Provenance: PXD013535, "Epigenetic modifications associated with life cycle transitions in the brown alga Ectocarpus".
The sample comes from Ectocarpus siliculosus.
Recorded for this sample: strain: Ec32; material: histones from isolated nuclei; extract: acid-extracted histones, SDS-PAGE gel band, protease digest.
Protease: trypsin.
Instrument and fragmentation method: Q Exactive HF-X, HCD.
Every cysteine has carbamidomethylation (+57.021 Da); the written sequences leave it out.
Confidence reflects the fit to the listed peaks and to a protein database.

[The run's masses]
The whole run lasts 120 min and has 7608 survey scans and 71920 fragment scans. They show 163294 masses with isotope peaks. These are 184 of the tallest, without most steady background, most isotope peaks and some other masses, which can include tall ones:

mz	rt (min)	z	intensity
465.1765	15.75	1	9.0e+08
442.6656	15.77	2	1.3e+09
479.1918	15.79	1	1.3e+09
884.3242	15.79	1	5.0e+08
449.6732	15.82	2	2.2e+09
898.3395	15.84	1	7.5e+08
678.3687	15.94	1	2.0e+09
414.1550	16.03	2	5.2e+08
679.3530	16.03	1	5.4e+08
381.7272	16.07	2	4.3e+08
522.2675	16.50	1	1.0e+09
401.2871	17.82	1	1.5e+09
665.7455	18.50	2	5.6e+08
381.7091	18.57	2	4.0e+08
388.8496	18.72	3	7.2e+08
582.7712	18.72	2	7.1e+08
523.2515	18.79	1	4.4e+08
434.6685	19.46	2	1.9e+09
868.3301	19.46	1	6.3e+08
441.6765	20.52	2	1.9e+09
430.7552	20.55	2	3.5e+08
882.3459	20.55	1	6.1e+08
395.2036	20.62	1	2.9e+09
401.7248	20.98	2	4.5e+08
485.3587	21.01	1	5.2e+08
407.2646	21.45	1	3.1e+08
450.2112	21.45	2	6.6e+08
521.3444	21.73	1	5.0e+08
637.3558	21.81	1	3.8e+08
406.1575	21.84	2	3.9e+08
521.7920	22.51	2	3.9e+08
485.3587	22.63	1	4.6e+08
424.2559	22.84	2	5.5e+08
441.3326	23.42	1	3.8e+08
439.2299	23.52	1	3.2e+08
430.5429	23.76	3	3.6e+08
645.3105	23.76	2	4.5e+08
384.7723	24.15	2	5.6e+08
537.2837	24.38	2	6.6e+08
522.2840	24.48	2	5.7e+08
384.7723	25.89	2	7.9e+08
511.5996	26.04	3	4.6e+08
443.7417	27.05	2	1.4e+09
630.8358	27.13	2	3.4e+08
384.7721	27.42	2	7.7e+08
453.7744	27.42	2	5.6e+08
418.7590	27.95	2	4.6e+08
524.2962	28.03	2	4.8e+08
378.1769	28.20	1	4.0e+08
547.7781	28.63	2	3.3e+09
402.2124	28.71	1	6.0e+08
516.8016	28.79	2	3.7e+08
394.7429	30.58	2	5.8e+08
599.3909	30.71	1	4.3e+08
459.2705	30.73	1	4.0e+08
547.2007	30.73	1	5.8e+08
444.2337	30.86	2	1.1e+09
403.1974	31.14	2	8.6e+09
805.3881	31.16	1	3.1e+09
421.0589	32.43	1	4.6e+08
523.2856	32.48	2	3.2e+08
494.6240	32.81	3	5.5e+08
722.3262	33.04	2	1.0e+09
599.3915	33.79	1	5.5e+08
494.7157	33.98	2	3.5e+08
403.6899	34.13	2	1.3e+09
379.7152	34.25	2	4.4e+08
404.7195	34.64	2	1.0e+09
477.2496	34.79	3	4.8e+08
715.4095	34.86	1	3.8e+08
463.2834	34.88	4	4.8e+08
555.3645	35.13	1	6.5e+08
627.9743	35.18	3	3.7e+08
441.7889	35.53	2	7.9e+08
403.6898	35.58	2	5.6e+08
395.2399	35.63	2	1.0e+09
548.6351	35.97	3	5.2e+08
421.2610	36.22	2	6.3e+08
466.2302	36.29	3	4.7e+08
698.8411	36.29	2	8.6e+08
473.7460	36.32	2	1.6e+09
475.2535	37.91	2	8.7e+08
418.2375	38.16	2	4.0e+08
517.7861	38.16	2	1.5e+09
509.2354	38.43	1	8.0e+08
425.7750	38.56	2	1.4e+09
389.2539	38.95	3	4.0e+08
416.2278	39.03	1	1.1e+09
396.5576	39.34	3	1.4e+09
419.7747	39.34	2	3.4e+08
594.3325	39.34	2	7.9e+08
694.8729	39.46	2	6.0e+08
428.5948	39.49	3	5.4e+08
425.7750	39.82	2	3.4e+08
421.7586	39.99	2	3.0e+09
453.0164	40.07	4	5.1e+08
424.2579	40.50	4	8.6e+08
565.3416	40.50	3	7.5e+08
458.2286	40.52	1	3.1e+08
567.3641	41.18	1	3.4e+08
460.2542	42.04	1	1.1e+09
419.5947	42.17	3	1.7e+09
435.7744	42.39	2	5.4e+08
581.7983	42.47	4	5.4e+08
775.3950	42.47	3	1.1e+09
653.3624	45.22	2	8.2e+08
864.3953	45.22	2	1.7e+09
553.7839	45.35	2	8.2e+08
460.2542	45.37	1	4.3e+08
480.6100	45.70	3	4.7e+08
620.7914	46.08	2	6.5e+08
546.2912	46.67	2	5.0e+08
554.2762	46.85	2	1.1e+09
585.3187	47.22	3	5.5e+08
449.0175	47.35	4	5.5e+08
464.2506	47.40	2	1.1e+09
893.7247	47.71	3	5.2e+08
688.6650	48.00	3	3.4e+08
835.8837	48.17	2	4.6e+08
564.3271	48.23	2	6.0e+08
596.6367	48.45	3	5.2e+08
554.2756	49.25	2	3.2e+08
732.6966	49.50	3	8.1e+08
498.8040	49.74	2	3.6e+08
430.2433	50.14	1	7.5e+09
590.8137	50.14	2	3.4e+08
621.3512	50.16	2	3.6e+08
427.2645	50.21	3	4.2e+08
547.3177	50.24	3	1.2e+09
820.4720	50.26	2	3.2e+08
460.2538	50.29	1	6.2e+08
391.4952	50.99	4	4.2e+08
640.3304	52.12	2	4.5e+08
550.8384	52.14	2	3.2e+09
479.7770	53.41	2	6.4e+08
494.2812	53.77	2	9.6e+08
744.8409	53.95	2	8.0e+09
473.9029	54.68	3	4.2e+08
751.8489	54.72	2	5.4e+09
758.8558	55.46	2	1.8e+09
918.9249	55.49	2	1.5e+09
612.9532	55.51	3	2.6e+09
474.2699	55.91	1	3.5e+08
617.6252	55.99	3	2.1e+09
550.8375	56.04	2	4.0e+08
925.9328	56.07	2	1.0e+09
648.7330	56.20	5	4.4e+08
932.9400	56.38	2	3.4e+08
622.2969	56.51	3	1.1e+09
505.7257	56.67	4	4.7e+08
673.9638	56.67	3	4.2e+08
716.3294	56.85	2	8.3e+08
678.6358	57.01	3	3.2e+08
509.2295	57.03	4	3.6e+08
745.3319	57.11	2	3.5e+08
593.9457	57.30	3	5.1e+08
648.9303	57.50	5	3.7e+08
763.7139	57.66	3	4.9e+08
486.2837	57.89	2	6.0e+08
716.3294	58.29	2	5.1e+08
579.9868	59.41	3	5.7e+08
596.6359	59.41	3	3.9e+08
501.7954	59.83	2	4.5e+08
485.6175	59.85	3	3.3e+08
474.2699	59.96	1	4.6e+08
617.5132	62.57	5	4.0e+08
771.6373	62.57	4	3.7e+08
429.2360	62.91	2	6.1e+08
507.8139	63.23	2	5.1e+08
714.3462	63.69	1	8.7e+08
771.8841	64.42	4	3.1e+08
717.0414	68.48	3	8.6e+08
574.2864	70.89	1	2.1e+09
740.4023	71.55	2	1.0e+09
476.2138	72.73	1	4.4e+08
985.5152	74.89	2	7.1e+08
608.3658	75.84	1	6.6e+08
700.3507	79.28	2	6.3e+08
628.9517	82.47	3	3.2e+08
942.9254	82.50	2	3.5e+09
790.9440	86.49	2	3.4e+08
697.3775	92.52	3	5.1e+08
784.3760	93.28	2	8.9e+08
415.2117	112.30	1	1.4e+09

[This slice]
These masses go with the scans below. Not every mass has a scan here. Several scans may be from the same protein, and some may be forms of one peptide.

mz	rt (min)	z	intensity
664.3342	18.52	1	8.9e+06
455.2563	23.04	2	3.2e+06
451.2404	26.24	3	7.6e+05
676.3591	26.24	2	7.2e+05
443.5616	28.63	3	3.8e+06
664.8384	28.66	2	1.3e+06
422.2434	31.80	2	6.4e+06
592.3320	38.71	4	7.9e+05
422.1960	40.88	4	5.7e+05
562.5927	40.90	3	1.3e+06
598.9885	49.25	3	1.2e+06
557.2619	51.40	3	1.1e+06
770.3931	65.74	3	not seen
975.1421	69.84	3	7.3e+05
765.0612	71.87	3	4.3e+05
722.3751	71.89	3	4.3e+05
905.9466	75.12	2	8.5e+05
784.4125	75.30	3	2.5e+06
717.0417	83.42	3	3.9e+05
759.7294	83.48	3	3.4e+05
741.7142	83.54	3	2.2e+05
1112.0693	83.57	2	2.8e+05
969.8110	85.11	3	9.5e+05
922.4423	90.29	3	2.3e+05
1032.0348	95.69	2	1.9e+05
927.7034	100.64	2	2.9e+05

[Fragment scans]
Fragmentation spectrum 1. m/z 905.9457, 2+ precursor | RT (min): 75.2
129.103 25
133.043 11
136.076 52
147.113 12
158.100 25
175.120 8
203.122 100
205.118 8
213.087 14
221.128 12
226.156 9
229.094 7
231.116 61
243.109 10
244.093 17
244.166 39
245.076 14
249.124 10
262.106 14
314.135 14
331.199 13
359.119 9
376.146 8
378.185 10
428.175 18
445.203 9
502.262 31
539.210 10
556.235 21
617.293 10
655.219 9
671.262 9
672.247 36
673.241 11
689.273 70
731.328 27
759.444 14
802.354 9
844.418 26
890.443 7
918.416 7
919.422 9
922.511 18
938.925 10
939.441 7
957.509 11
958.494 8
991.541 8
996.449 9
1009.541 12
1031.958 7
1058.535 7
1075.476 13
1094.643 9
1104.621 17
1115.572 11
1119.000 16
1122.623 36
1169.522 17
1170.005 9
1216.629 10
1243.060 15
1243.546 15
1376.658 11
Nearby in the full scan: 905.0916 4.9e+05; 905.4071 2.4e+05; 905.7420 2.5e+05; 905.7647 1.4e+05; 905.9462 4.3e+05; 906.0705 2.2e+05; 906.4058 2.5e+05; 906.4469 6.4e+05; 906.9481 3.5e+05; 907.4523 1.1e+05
Labelled peaks:
689.27 y6
136.08 Imm-Y
1122.62 b9
672.25 y6-NH3
556.24 int(PDTNQ)
922.51 b7
244.09 y2-H2O
1104.62 b9-H2O
262.11 y2
245.08 y2-NH3
759.44 b6
314.14 int(PDT)
1009.54 b8
802.35 y7
359.12 y3-NH3
671.26 y6-H2O
991.54 b8-H2O
376.15 y3
Proposed sequence: KLEQFLYSLPDTNQD
Est. probability: 90%
Lower-ranked matches: none found
From: EF-hand domain-containing protein (Esi_0060_0090, D8LQT7)

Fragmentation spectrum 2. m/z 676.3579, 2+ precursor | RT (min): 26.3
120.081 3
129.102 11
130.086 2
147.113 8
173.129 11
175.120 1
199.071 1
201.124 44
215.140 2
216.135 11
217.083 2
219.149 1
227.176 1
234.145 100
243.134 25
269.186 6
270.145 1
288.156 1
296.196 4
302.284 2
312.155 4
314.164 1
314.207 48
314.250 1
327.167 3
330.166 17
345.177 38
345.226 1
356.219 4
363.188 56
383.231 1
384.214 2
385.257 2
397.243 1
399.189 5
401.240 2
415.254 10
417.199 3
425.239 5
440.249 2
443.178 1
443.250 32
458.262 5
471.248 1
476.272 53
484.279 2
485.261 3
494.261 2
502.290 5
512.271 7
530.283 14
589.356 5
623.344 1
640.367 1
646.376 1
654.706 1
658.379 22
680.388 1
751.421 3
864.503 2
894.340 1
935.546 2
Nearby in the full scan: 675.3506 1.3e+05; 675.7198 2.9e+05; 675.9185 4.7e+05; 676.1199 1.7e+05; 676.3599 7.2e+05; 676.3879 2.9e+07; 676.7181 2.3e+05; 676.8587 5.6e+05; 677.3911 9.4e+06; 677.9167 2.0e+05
Labelled peaks:
751.42 y7
864.50 y8
935.55 y9
385.26 y3
175.12 y1
680.39 y6
Proposed sequence: SSGGQALAASHPIR
Est. probability: 90%
Lower-ranked matches: none found
From: Ankyrin repeat domain protein (Esi_0169_0059, D7FMG7)

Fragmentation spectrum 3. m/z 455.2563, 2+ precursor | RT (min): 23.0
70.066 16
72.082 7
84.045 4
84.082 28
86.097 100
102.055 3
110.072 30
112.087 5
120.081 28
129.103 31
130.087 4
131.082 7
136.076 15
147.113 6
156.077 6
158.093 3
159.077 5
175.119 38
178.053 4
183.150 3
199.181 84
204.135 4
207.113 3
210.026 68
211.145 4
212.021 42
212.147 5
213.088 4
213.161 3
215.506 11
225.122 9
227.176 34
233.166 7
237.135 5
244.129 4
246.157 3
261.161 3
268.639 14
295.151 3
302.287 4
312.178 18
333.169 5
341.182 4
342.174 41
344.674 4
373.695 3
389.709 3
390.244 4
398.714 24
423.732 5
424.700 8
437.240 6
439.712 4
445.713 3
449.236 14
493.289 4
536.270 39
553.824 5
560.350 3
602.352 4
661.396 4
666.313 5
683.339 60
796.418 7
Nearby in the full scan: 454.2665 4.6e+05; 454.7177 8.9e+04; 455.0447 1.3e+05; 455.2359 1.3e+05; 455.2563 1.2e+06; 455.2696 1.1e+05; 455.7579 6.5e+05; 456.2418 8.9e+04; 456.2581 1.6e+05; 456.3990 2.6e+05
Labelled peaks:
86.10 Imm-L/I
199.18 a2
683.34 y5
342.17 y5++
536.27 y4
175.12 y1
227.18 b2
110.07 Imm-H
120.08 Imm-F
398.71 y6++
312.18 y2
268.64 y4++
449.24 y3
796.42 y6
233.17 int(LF-CO)
333.17 y5-H2O++
112.09 Imm-R-NH3
666.31 y5-NH3
295.15 y2-NH3
389.71 y6-H2O++
261.16 int(LF)
158.09 y1-NH3
Proposed sequence: LLFSHHR
Est. probability: 99%
Lower-ranked matches: none found
From: EF-hand domain-containing protein (Esi_0060_0090, D8LQT7)

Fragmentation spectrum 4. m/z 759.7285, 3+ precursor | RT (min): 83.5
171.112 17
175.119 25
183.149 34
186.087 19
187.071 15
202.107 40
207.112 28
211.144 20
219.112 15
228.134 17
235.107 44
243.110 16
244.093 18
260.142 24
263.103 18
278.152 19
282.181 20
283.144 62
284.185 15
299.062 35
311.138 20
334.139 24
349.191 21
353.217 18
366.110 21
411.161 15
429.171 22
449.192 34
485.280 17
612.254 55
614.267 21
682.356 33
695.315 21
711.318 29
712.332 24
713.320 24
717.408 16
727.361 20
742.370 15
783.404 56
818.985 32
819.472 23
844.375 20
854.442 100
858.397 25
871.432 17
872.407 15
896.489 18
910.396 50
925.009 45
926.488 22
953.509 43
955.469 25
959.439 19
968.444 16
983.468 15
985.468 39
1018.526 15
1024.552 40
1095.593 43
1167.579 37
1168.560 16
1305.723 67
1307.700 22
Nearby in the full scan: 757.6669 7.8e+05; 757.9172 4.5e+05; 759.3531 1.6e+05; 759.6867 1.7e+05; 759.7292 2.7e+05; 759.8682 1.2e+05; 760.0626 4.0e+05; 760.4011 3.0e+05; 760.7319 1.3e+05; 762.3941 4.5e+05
Labelled peaks:
854.44 y8
1305.72 y13
783.40 y7
925.01 y19++
953.51 y9
1095.59 y11
1024.55 y10
682.36 y6
260.14 y2-H2O
713.32 b10
429.17 b6
349.19 y3
695.32 b10-H2O
844.38 b11
282.18 int(PLA)
278.15 y2
186.09 b3
244.09 int(GGE)
353.22 int(PLAA)
896.49 y18++
228.13 int(GGL)
717.41 y14++
243.11 b4
411.16 b6-H2O
Proposed sequence: AGGGGEGGGLMKPLAAVATSFVAMK
Est. probability: 99%
Lower-ranked matches: none found
From: EF-hand domain-containing protein (Esi_0060_0090, D8LQT7)

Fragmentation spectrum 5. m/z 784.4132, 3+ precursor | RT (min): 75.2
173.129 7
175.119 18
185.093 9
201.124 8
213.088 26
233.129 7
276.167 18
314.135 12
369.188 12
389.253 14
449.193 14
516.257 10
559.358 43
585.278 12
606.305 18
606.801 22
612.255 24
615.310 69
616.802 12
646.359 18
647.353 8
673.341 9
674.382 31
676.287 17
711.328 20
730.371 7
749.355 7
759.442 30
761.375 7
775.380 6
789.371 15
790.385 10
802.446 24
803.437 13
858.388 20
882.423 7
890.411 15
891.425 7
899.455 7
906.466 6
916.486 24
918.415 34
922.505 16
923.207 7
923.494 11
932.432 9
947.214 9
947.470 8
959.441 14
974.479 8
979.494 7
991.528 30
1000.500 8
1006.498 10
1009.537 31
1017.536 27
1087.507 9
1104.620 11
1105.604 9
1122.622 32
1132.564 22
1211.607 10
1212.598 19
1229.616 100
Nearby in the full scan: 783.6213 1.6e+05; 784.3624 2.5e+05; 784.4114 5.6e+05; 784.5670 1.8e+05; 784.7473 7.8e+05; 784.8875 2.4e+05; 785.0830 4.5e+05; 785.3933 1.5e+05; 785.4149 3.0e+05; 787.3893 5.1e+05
Relative to scan 1, this peptide measures about 540.34 Da heavier. Recurring here: that scan's b6, b7, b8 and b9. Moved by the same mass: scan 1's y2 to 802.45 (y7 here), y3 to 916.49 (y8 here), y6 to 1229.62 (y11 here).
Labelled peaks:
1229.62 y11
615.31 y11++
559.36 y5
1122.62 b9
1009.54 b8
674.38 y6
759.44 b6
991.53 b8-H2O
1017.54 y9
213.09 int(PD)
916.49 y8
802.45 y7
1132.56 y10
606.80 y11-NH3++
1212.60 y11-NH3
646.36 b5
175.12 y1
276.17 y2
606.31 y11-H2O++
922.51 b7
389.25 y3
314.14 int(PDT)
1104.62 b9-H2O
1211.61 y11-H2O
1105.60 b9-NH3
185.09 int(PD-CO)
1000.50 y9-NH3
201.12 int(SL)
173.13 int(SL-CO)
899.46 y8-NH3
Proposed sequence: KLEQFLYSLPDTNQDGLITR
Est. probability: 99%
Lower-ranked matches: none found
From: EF-hand domain-containing protein (Esi_0060_0090, D8LQT7)

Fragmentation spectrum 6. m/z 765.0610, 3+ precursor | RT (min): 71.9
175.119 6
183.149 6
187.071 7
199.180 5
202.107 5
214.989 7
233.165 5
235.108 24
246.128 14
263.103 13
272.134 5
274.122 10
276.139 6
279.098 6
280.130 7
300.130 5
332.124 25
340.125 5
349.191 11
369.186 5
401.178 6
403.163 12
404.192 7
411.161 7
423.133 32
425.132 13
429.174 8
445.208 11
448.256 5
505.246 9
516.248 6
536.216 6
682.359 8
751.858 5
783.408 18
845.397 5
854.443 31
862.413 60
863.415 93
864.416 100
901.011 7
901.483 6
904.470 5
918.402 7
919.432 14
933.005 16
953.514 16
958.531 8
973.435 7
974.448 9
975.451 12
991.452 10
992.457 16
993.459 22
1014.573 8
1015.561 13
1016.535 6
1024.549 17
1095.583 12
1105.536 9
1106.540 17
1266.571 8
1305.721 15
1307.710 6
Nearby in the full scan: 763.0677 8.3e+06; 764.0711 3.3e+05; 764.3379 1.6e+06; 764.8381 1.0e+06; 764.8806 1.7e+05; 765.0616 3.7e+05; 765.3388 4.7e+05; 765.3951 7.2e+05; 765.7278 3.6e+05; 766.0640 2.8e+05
Compared with scan 4, the neutral mass is about 16.00 Da heavier. The peaks in common include that scan's y3, y6, y7, y8, y9, y10, y11 and y13. Moved by the same mass, divided by the ion's charge: that scan's y19++ to 933.01.
Labelled peaks:
854.44 y8
783.41 y7
1024.55 y10
933.01 y19++
953.51 y9
1305.72 y13
1095.58 y11
349.19 y3
682.36 y6
429.17 b6
411.16 b6-H2O
901.01 y19-CH4SO++
401.18 a6
272.13 a5
300.13 b5
448.26 y4
Proposed sequence: AGGGGEGGGLM[Oxidation]KPLAAVATSFVAMK
Est. probability: 90%
Lower-ranked matches: none found
From: EF-hand domain-containing protein (Esi_0060_0090, D8LQT7)

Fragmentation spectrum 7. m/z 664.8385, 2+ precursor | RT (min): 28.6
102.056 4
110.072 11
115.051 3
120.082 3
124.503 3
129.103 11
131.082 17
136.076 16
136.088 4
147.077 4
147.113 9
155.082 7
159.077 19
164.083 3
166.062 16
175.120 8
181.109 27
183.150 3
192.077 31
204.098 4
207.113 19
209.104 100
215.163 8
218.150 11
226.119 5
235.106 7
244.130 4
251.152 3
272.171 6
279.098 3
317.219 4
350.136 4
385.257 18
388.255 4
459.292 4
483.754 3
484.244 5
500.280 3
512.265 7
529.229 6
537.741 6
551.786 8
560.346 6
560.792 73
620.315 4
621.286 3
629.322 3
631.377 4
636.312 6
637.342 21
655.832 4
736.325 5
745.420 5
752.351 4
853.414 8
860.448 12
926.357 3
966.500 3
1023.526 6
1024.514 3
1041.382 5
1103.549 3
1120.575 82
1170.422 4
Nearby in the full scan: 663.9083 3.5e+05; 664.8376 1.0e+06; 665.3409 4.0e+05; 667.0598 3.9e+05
Labelled peaks:
209.10 b2
1120.58 y10
560.79 y10++
181.11 a2
637.34 y5
385.26 y3
110.07 Imm-H
175.12 y1
551.79 y10-H2O++
853.41 y7
512.27 y9++
155.08 int(PG)
1023.53 y9
272.17 y2
484.24 int(PGLTD)
620.32 y5-NH3
655.83 precursor-H2O++
629.32 y11++
500.28 y4
966.50 y8
483.75 y8++
1103.55 y10-NH3
Proposed sequence: AHPGLTDHDLPR
Est. probability: 99%
Lower-ranked matches: none found
From: EF-hand domain-containing protein (Esi_0060_0090, D8LQT7)

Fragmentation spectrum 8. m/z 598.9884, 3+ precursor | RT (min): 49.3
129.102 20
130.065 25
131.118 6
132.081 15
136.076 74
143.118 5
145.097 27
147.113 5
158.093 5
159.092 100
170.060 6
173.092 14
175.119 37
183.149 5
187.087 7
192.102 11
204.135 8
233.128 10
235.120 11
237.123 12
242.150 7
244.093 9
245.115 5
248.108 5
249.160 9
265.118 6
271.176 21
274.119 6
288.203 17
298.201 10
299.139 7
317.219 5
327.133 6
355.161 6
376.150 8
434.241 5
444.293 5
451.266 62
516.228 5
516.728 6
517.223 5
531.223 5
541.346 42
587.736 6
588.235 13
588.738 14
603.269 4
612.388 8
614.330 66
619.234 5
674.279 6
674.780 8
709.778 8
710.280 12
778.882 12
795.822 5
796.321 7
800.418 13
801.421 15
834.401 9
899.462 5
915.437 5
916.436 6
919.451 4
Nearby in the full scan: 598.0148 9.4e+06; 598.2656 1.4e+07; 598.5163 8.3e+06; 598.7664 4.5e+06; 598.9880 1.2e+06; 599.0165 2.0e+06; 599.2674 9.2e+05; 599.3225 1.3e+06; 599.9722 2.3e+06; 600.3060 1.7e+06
Labelled peaks:
136.08 Imm-Y
541.35 y5
175.12 y1
271.18 y5++
237.12 a2
612.39 y6
242.15 int(AVA)
265.12 b2
355.16 int(EAPG)
444.29 y4
158.09 y1-NH3
Proposed sequence: YTPLHSAVANEAPGLVR
Est. probability: 90%
Lower-ranked matches: none found
From: Ankyrin repeat domain protein (Esi_0169_0059, D7FMG7)

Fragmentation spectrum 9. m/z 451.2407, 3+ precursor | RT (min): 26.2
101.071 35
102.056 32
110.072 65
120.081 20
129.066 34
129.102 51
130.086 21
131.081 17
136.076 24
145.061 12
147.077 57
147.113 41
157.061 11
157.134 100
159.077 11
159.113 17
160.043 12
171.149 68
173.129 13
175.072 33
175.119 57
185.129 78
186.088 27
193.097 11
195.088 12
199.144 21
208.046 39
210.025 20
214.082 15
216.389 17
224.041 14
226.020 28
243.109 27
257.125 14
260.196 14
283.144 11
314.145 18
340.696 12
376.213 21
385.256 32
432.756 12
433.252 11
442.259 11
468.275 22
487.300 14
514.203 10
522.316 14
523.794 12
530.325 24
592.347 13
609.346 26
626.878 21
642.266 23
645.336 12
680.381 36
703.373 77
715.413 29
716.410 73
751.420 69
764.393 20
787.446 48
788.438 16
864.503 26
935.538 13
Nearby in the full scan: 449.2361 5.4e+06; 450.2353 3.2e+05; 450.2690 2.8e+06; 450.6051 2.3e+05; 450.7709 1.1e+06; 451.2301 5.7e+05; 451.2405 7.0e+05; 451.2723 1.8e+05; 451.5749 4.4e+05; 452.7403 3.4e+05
Same neutral mass as scan 2, in a different charge state and at about the same time. Recurring here: scan 2's y1, y3, y6, y7, y8 and y9.
Labelled peaks:
751.42 y7
110.07 Imm-H
147.08 a2
175.12 y1
680.38 y6
101.07 Imm-Q
175.07 b2
385.26 y3
243.11 int(GGQ)
864.50 y8
609.35 y5
468.28 y9++
376.21 y7++
314.15 int(GGQA)
214.08 b3-H2O
257.13 int(GQA)
522.32 y4
935.54 y9
340.70 y6++
432.76 y8++
523.79 y10-NH3++
157.06 b2-H2O
Proposed sequence: SSGGQALAASHPIR
Est. probability: 99%
Lower-ranked matches: none found
From: Ankyrin repeat domain protein (Esi_0169_0059, D7FMG7)

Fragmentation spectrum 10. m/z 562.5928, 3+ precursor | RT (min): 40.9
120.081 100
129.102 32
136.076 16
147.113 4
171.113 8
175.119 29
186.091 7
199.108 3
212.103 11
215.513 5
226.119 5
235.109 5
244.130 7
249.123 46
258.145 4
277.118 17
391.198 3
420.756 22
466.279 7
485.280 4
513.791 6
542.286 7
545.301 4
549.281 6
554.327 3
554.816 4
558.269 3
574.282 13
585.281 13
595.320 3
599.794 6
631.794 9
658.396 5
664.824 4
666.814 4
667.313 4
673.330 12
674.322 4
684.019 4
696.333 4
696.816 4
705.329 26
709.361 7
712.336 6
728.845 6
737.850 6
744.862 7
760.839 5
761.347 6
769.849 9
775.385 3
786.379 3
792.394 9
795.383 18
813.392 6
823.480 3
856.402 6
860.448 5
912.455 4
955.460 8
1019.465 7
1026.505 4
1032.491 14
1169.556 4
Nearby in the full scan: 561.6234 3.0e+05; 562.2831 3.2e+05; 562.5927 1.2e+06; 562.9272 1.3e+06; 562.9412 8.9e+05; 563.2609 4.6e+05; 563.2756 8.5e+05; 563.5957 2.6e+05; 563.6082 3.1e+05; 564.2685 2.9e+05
Labelled peaks:
120.08 Imm-F
249.12 a2
175.12 y1
705.33 y10++
277.12 b2
136.08 Imm-Y
574.28 y8++
673.33 y10-CH4SO++
631.79 y9++
769.85 y11++
955.46 y7-CH4SO
1019.47 y7
709.36 y5
542.29 y8-CH4SO++
244.13 int(DK)
466.28 y3
856.40 y6
737.85 y11-CH4SO++
761.35 y11-NH3++
599.79 y9-CH4SO++
760.84 y11-H2O++
667.31 b5
696.82 y10-NH3++
696.33 y10-H2O++
595.32 y4
391.20 int(FDK)
Proposed sequence: FEFDKYM[Oxidation]NEYKR
Est. probability: 99%
Lower-ranked matches: none found
From: EF-hand domain-containing protein (Esi_0060_0090, D8LQT7)

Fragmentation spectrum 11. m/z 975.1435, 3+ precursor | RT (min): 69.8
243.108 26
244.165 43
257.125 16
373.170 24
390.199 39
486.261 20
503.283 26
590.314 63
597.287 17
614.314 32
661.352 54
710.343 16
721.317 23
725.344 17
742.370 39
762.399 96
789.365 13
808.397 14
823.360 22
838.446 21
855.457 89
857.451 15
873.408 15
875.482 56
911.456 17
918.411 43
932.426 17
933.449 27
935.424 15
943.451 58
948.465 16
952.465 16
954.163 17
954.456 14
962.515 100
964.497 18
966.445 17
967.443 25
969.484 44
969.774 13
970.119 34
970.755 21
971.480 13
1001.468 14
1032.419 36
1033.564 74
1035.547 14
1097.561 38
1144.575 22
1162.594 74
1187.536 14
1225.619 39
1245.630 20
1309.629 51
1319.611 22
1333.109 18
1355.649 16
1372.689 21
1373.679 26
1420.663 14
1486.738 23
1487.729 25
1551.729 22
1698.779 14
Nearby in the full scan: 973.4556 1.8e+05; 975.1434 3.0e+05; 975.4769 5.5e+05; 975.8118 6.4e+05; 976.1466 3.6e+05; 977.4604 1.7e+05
Labelled peaks:
962.52 y9
762.40 y7
855.46 b7
1162.59 y11
590.31 y5
875.48 y8
661.35 y6
1309.63 y12
1225.62 b10
742.37 b6
390.20 y3
1097.56 b9
614.31 b5
243.11 int(NQ)
503.28 y4
1487.73 y14-CH4SO
373.17 b3
1486.74 b12
1551.73 y14
1144.58 y11-H2O
1372.69 b11
486.26 b4
1245.63 y12-CH4SO
725.34 b6-NH3
597.29 b5-NH3
710.34 y13-H2O++
952.47 b8-NH3
257.13 int(QQ)
1355.65 b11-NH3
1420.66 y13-NH3
Proposed sequence: KEDLQQINQQFNQM[Oxidation]EASLTASLNEK
Est. probability: 99%
Lower-ranked matches: none found
From: EF-hand domain-containing protein (Esi_0060_0090, D8LQT7)

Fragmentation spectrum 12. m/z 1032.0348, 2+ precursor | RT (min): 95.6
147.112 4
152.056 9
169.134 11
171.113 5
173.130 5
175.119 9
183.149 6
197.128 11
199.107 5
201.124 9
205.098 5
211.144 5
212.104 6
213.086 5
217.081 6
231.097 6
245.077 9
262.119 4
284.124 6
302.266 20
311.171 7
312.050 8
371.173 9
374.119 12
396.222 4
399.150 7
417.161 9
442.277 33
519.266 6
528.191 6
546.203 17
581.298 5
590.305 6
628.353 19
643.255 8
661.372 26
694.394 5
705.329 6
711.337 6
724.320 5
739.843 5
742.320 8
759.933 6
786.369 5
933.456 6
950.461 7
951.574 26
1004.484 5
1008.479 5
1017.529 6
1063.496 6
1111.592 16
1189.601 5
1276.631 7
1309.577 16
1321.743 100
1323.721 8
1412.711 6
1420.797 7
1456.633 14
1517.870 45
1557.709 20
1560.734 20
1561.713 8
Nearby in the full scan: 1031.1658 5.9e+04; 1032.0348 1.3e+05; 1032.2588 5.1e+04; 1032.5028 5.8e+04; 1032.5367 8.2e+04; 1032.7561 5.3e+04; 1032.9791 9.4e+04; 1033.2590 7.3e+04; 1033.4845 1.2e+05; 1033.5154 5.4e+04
Labelled peaks:
1321.74 y11
1517.87 y13
442.28 y4
951.57 y8
661.37 y11++
628.35 y5
546.20 b5
1111.59 y9
374.12 int(DEE)
169.13 int(PV-CO)
197.13 int(PV)
245.08 int(DE)
175.12 y1
417.16 b4
371.17 int(PLC)
643.26 b6
742.32 b7
399.15 b4-H2O
1420.80 y12
183.15 int(PL-CO)
528.19 b5-H2O
217.08 int(TD)
724.32 b7-H2O
211.14 int(PL)
694.39 int(PLCPLL)
171.11 int(VA)
Proposed sequence: ATDEEPVPLCPLLWPVAR
Est. probability: 99%
Lower-ranked matches: none found
From: Ankyrin repeat domain protein (Esi_0169_0059, D7FMG7)

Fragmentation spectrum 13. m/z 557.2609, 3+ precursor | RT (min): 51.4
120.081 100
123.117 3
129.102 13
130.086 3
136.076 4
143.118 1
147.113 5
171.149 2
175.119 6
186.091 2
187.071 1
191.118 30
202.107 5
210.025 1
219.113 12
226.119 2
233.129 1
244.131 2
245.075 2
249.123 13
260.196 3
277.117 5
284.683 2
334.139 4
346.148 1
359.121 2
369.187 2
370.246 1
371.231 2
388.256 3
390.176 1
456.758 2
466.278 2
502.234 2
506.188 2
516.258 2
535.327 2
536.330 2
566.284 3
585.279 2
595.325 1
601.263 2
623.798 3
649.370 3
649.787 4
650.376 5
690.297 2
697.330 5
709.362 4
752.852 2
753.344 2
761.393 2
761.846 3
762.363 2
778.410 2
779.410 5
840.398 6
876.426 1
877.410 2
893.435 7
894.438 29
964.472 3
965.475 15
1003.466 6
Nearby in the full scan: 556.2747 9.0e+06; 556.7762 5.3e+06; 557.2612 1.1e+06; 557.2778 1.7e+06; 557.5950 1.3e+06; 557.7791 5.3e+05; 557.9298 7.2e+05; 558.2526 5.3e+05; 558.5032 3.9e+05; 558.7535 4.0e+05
Relative to scan 10, this peptide measures about 16.00 Da lighter. Recurring here: scan 10's b2, y1, y3, y4 and y5. Moved by the same mass, divided by the ion's charge: that scan's y6 to 840.40, y7 to 1003.47, y8++ to 566.28, y9++ to 623.80, y10++ to 697.33.
Labelled peaks:
120.08 Imm-F
249.12 a2
175.12 y1
1003.47 y7
840.40 y6
697.33 y10++
277.12 b2
709.36 y5
136.08 Imm-Y
566.28 y8++
623.80 y9++
761.85 y11++
753.34 y11-NH3++
244.13 int(DK)
466.28 y3
502.23 y7++
752.85 y11-H2O++
595.33 y4
Proposed sequence: FEFDKYMNEYKR
Est. probability: 99%
Lower-ranked matches: none found
From: EF-hand domain-containing protein (Esi_0060_0090, D8LQT7)
Looks chimeric with: FADENFQLK [z=2] - y1 147.11, b2 219.11, y2 260.20, b3 334.14, y3 388.26, y4 535.33, y5 649.37, y6 778.41, y7 893.44, y8 964.47

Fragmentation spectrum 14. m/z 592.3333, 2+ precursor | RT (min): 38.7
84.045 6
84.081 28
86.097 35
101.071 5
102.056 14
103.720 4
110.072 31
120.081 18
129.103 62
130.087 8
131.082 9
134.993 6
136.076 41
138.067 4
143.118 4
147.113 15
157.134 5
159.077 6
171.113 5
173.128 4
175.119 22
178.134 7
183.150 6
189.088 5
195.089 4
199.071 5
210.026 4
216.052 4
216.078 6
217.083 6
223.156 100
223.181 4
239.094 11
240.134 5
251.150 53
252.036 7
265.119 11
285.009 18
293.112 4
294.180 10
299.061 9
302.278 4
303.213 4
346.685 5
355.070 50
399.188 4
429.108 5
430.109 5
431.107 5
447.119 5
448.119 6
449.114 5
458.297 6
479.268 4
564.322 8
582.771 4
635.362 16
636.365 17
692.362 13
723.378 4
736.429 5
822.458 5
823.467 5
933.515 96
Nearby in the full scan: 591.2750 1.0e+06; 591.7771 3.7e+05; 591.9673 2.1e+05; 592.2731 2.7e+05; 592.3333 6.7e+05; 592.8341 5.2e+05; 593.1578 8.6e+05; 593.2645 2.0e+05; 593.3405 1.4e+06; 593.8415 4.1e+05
Labelled peaks: no ion series assigned
Proposed sequence: not identified

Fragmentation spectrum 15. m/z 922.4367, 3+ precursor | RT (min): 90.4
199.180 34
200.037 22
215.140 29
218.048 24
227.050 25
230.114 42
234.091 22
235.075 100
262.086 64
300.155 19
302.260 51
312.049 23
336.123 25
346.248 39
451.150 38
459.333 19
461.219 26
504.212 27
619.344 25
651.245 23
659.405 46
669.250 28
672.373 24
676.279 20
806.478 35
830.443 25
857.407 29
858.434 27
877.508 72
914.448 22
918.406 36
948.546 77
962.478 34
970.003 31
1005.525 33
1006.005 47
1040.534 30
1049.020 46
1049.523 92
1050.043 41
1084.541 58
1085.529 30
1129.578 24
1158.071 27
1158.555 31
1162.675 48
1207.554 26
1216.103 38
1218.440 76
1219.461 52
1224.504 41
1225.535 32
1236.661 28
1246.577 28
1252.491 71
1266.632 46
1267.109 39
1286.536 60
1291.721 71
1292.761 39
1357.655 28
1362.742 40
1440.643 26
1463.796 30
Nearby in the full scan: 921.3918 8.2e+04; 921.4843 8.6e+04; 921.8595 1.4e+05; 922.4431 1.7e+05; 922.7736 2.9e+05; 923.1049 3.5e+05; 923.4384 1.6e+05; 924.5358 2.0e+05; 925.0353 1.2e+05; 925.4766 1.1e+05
Labelled peaks: no ion series assigned
Proposed sequence: no reliable match

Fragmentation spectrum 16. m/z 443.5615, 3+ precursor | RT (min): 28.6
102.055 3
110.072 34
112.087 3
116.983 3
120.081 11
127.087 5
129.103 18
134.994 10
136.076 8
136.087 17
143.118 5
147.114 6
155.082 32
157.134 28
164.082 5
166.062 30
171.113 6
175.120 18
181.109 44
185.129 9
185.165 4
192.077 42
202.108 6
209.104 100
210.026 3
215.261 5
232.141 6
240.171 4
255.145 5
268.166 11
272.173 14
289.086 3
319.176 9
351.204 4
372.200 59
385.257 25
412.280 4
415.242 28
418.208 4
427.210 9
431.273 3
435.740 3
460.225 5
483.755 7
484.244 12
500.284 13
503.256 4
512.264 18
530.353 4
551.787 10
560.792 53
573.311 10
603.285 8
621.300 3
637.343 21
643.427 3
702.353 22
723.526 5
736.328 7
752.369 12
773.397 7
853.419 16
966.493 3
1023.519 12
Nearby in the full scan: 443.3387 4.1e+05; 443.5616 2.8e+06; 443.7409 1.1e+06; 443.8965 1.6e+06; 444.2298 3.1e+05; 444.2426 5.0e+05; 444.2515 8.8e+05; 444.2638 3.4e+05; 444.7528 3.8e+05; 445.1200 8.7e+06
Same neutral mass as scan 7, in a different charge state and at about the same time. The peaks in common include that scan's y3, y4, y5, y7, y8++, y9, y9++ and y10++.
Labelled peaks:
209.10 b2
560.79 y10++
181.11 a2
110.07 Imm-H
155.08 int(PG)
385.26 y3
637.34 y5
175.12 y1
512.26 y9++
853.42 y7
272.17 y2
500.28 y4
1023.52 y9
484.24 int(PGLTD)
752.37 y6
268.17 int(PGL)
551.79 y10-H2O++
319.18 y5++
427.21 y7++
483.76 y8++
171.11 int(GL)
143.12 int(GL-CO)
127.09 int(PG-CO)
255.15 y2-NH3
418.21 y7-H2O++
503.26 y9-H2O++
112.09 Imm-R-NH3
621.30 int(PGLTDH)
Proposed sequence: AHPGLTDHDLPR
Est. probability: 99%
Lower-ranked matches: none found
From: EF-hand domain-containing protein (Esi_0060_0090, D8LQT7)

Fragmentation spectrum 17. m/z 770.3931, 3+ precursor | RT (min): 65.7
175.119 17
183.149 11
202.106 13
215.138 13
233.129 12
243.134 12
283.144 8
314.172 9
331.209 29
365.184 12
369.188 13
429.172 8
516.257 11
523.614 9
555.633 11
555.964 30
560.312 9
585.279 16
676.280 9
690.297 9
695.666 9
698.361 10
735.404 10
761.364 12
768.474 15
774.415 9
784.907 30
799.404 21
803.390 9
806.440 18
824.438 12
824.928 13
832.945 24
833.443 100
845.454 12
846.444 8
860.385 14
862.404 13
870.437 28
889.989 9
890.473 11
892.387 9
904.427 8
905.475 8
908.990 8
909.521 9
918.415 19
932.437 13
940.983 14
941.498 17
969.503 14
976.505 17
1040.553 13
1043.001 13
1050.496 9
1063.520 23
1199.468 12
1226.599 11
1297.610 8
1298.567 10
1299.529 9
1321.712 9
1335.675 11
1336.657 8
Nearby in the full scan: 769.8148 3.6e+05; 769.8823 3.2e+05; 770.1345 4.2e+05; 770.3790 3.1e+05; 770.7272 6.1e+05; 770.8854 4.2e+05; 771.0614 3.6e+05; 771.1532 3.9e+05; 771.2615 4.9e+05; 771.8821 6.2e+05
Compared with scan 6, this peptide measures about 16.00 Da heavier. Recurring here: that scan's b6. Moved by the same mass: that scan's y3 to 365.18, y6 to 698.36, y7 to 799.40, y8 to 870.44, y9 to 969.50.
Labelled peaks:
870.44 y8
799.40 y7
806.44 y8-CH4SO
969.50 y9
1040.55 y10
365.18 y3
698.36 y6
735.40 y7-CH4SO
1321.71 y13
429.17 b6
Proposed sequence: AGGGGEGGGLM[Oxidation]KPLAAVATSFVAM[Oxidation]K
Est. probability: 90%
Lower-ranked matches: none found
From: EF-hand domain-containing protein (Esi_0060_0090, D8LQT7)

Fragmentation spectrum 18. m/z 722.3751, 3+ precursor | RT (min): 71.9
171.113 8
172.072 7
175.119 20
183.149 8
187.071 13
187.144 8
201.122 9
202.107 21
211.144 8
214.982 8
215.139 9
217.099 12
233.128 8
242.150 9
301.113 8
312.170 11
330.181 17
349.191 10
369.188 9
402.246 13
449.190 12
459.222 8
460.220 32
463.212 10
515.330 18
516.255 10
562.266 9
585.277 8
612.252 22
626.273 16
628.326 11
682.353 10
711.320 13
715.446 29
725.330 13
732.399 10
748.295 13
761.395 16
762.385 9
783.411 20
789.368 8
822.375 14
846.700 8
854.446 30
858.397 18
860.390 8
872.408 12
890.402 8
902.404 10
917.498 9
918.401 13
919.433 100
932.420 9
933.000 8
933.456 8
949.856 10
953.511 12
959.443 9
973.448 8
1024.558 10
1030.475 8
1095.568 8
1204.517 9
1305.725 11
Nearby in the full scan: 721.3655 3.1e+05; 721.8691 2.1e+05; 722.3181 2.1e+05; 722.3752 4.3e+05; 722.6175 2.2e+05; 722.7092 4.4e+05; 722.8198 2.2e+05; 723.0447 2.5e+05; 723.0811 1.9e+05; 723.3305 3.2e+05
Against scan 6, the neutral mass is about 128.06 Da lighter. Recurring here: scan 6's y6, y7, y8, y9, y10, y11, y13 and y19++. Moved by the same mass: that scan's b5 to 172.07 (b3 here), b6 to 301.11 (b4 here).
Labelled peaks:
854.45 y8
783.41 y7
953.51 y9
1305.73 y13
682.35 y6
349.19 y3
1024.56 y10
301.11 b4
933.00 y19++
860.39 b10
1095.57 y11
172.07 b3
Proposed sequence: GGGEGGGLM[Oxidation]KPLAAVATSFVAMK
Est. probability: 90%
Lower-ranked matches: none found
From: EF-hand domain-containing protein (Esi_0060_0090, D8LQT7)

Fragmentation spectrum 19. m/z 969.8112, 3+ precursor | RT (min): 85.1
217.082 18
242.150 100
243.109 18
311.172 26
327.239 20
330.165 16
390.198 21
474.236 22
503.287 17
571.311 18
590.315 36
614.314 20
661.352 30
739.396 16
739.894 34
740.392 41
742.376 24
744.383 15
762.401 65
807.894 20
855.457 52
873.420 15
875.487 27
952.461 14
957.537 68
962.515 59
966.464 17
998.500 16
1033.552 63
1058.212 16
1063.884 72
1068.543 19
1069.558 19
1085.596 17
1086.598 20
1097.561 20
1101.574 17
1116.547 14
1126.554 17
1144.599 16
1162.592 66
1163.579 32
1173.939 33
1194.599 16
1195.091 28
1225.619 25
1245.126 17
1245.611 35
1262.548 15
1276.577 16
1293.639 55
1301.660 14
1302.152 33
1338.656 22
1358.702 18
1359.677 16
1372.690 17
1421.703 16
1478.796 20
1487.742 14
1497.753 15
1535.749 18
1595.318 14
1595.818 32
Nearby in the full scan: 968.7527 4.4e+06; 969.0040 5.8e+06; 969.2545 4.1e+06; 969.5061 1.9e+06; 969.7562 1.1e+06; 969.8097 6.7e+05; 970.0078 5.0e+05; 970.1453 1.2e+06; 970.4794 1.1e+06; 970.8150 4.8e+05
Against scan 11, this peptide measures about 16.00 Da lighter. Shared peaks include scan 11's y3, y4, y5, y6, y7, y8, y9 and y11. Shifted by that mass: scan 11's y12 to 1293.64, y14 to 1535.75.
Labelled peaks:
1162.59 y11
762.40 y7
1033.55 y10
962.52 y9
1293.64 y12
855.46 b7
590.32 y5
661.35 y6
875.49 y8
1225.62 b10
742.38 b6
390.20 y3
1097.56 b9
614.31 b5
807.89 b13++
243.11 int(NQ)
1535.75 y14
1372.69 b11
503.29 y4
1144.60 y11-H2O
1421.70 y13
873.42 b14++
744.38 y7-H2O
Proposed sequence: KEDLQQINQQFNQMEASLTASLNEK
Est. probability: 99%
Lower-ranked matches: none found
From: EF-hand domain-containing protein (Esi_0060_0090, D8LQT7)
Looks chimeric with: VAALSELPVNYILTHDSIGVGEDGPTHQPVETVSGLR [z=4] - b3 242.15, b6 571.31, y9 957.54, y10 1085.60

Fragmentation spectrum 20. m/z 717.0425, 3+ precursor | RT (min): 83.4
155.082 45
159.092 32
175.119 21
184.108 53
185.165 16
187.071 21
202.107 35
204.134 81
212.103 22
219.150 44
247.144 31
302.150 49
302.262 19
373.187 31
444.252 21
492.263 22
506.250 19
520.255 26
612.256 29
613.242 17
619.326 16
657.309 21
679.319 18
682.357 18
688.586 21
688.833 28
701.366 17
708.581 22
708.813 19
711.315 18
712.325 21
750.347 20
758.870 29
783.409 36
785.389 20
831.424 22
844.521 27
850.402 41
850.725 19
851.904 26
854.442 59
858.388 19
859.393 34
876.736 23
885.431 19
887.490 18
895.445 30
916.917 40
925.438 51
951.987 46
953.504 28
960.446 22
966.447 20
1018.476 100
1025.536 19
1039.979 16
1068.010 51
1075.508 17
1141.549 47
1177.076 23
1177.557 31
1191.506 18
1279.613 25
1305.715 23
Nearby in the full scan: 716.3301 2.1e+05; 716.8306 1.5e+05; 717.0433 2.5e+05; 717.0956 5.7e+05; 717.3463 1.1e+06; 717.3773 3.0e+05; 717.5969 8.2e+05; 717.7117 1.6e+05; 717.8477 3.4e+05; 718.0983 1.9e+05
Compared with scan 18, this peptide measures about 16.00 Da lighter. The peaks in common include that scan's y6, y7, y8, y9 and y13.
Labelled peaks:
854.44 y8
783.41 y7
953.50 y9
1305.72 y13
682.36 y6
887.49 y18-H2O++
Proposed sequence: GGGEGGGLMKPLAAVATSFVAMK
Est. probability: 60%
Lower-ranked matches: none found
From: EF-hand domain-containing protein (Esi_0060_0090, D8LQT7), if the peptide is right

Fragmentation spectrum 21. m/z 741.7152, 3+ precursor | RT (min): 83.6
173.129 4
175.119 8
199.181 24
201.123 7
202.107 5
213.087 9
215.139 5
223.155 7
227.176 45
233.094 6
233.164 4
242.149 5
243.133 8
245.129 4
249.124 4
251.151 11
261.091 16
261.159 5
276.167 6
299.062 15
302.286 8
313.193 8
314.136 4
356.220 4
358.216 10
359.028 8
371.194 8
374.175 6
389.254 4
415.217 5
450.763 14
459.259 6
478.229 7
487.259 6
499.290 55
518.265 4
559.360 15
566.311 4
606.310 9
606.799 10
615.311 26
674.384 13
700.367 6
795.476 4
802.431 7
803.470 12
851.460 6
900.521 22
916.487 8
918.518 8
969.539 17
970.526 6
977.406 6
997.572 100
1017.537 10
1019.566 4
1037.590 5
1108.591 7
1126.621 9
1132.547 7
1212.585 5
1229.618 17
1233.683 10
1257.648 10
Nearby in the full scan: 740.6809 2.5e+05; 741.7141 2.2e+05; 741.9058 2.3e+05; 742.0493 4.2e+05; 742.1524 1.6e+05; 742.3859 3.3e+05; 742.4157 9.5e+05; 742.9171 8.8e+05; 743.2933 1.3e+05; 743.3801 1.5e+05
Against scan 5, this peptide measures about 128.09 Da lighter. Shared peaks include that scan's y3, y5, y6, y8, y9, y10, y11 and y11++. Shifted by that mass: that scan's b5 to 518.27 (b4 here).
Labelled peaks:
615.31 y11++
1229.62 y11
559.36 y5
674.38 y6
1017.54 y9
606.80 y11-NH3++
606.31 y11-H2O++
371.19 b3
175.12 y1
243.13 b2
916.49 y8
1132.55 y10
276.17 y2
215.14 a2
1212.59 y11-NH3
518.27 b4
314.14 int(PDT)
389.25 y3
Proposed sequence: LEQFLYSLPDTNQDGLITR
Est. probability: 99%
Lower-ranked matches: none found
From: EF-hand domain-containing protein (Esi_0060_0090, D8LQT7)

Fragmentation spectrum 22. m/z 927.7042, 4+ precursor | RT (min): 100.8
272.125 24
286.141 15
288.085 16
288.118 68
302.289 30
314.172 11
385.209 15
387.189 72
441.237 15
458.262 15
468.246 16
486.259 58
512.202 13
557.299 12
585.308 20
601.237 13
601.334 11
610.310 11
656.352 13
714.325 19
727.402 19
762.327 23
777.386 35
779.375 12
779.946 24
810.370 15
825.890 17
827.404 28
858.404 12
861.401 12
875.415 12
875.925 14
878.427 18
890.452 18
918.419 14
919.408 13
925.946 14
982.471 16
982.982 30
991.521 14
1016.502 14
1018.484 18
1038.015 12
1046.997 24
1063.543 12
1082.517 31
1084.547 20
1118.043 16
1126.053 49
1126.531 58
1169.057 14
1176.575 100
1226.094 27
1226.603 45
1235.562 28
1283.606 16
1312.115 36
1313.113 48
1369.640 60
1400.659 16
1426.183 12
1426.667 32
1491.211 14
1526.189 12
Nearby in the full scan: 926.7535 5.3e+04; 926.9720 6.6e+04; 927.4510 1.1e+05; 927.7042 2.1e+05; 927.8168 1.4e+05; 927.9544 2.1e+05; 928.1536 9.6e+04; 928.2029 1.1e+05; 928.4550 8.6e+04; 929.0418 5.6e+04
Labelled peaks: no ion series assigned
Proposed sequence: not identified

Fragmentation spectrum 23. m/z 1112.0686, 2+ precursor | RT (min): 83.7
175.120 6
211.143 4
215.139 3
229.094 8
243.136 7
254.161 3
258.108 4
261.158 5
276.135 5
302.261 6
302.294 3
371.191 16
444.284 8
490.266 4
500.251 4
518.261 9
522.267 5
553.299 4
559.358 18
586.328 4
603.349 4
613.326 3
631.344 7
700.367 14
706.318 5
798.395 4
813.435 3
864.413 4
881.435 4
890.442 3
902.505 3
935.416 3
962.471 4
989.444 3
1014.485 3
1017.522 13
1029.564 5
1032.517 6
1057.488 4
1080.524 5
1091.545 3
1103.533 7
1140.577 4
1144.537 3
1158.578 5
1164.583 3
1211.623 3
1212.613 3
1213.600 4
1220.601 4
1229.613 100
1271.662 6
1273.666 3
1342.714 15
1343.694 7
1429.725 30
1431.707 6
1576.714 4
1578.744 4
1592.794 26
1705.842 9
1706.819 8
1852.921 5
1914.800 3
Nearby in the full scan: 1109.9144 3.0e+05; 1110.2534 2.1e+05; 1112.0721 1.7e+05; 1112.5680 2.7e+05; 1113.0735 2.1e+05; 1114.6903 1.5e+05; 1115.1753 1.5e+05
The same neutral mass as scan 21, at another charge and at about the same time. Recurring here: scan 21's b2, b3, b4, y1, y5, y9 and y11.
Labelled peaks:
1229.61 y11
1429.73 y13
1592.79 y14
559.36 y5
371.19 b3
1342.71 y12
1017.52 y9
518.26 b4
1705.84 y15
243.14 b2
1103.53 precursor-NH3++
631.34 b5
175.12 y1
276.14 int(QF)
261.16 int(FL)
1852.92 y16
490.27 a4
603.35 a5
258.11 int(EQ)
500.25 b4-H2O
881.44 b7
864.41 b7-NH3
211.14 int(LP)
613.33 b5-H2O
1211.62 y11-H2O
215.14 a2
Proposed sequence: LEQFLYSLPDTNQDGLITR
Est. probability: 99%
Lower-ranked matches: none found
From: EF-hand domain-containing protein (Esi_0060_0090, D8LQT7)

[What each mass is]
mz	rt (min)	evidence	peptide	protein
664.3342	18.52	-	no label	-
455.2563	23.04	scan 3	LLFSHHR	EF-hand domain-containing protein (D8LQT7)
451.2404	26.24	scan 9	SSGGQALAASHPIR	Ankyrin repeat domain protein (D7FMG7)
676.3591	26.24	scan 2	SSGGQALAASHPIR	Ankyrin repeat domain protein (D7FMG7)
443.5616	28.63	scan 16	AHPGLTDHDLPR	EF-hand domain-containing protein (D8LQT7)
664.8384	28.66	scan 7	AHPGLTDHDLPR	EF-hand domain-containing protein (D8LQT7)
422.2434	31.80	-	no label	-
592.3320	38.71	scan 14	no label	-
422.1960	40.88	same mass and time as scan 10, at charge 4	FEFDKYM[Oxidation]NEYKR	EF-hand domain-containing protein (D8LQT7)
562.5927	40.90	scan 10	FEFDKYM[Oxidation]NEYKR	EF-hand domain-containing protein (D8LQT7)
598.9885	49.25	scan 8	YTPLHSAVANEAPGLVR	Ankyrin repeat domain protein (D7FMG7)
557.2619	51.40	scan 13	FEFDKYMNEYKR	EF-hand domain-containing protein (D8LQT7)
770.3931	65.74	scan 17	AGGGGEGGGLM[Oxidation]KPLAAVATSFVAM[Oxidation]K	EF-hand domain-containing protein (D8LQT7)
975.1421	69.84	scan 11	KEDLQQINQQFNQM[Oxidation]EASLTASLNEK	EF-hand domain-containing protein (D8LQT7)
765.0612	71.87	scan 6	AGGGGEGGGLM[Oxidation]KPLAAVATSFVAMK	EF-hand domain-containing protein (D8LQT7)
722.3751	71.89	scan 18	GGGEGGGLM[Oxidation]KPLAAVATSFVAMK	EF-hand domain-containing protein (D8LQT7)
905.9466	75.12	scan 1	KLEQFLYSLPDTNQD	EF-hand domain-containing protein (D8LQT7)
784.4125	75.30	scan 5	KLEQFLYSLPDTNQDGLITR	EF-hand domain-containing protein (D8LQT7)
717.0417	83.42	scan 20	GGGEGGGLMKPLAAVATSFVAMK (uncertain)	EF-hand domain-containing protein (D8LQT7), if the peptide is right
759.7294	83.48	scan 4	AGGGGEGGGLMKPLAAVATSFVAMK	EF-hand domain-containing protein (D8LQT7)
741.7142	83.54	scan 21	LEQFLYSLPDTNQDGLITR	EF-hand domain-containing protein (D8LQT7)
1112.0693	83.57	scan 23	LEQFLYSLPDTNQDGLITR	EF-hand domain-containing protein (D8LQT7)
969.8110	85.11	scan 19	KEDLQQINQQFNQMEASLTASLNEK	EF-hand domain-containing protein (D8LQT7)
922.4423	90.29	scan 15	no label	-
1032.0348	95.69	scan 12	ATDEEPVPLCPLLWPVAR	Ankyrin repeat domain protein (D7FMG7)
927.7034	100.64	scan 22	no label	-

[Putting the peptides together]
- Scans 1, 3, 4, 5, 6, 7, 10, 11, 13, 16, 17, 18, 19, 21 and 23: 9 peptides of EF-hand domain-containing protein (Esi_0060_0090, D8LQT7). These scans cover residues 78-109, 129-153 and 159-202 of its 231 residues. Scan 20 may belong here too.
- Scans 2, 8, 9 and 12: 3 peptides of Ankyrin repeat domain protein (Esi_0169_0059, D7FMG7). These scans cover residues 507-524, 617-630 and 726-742 of its 1037 residues.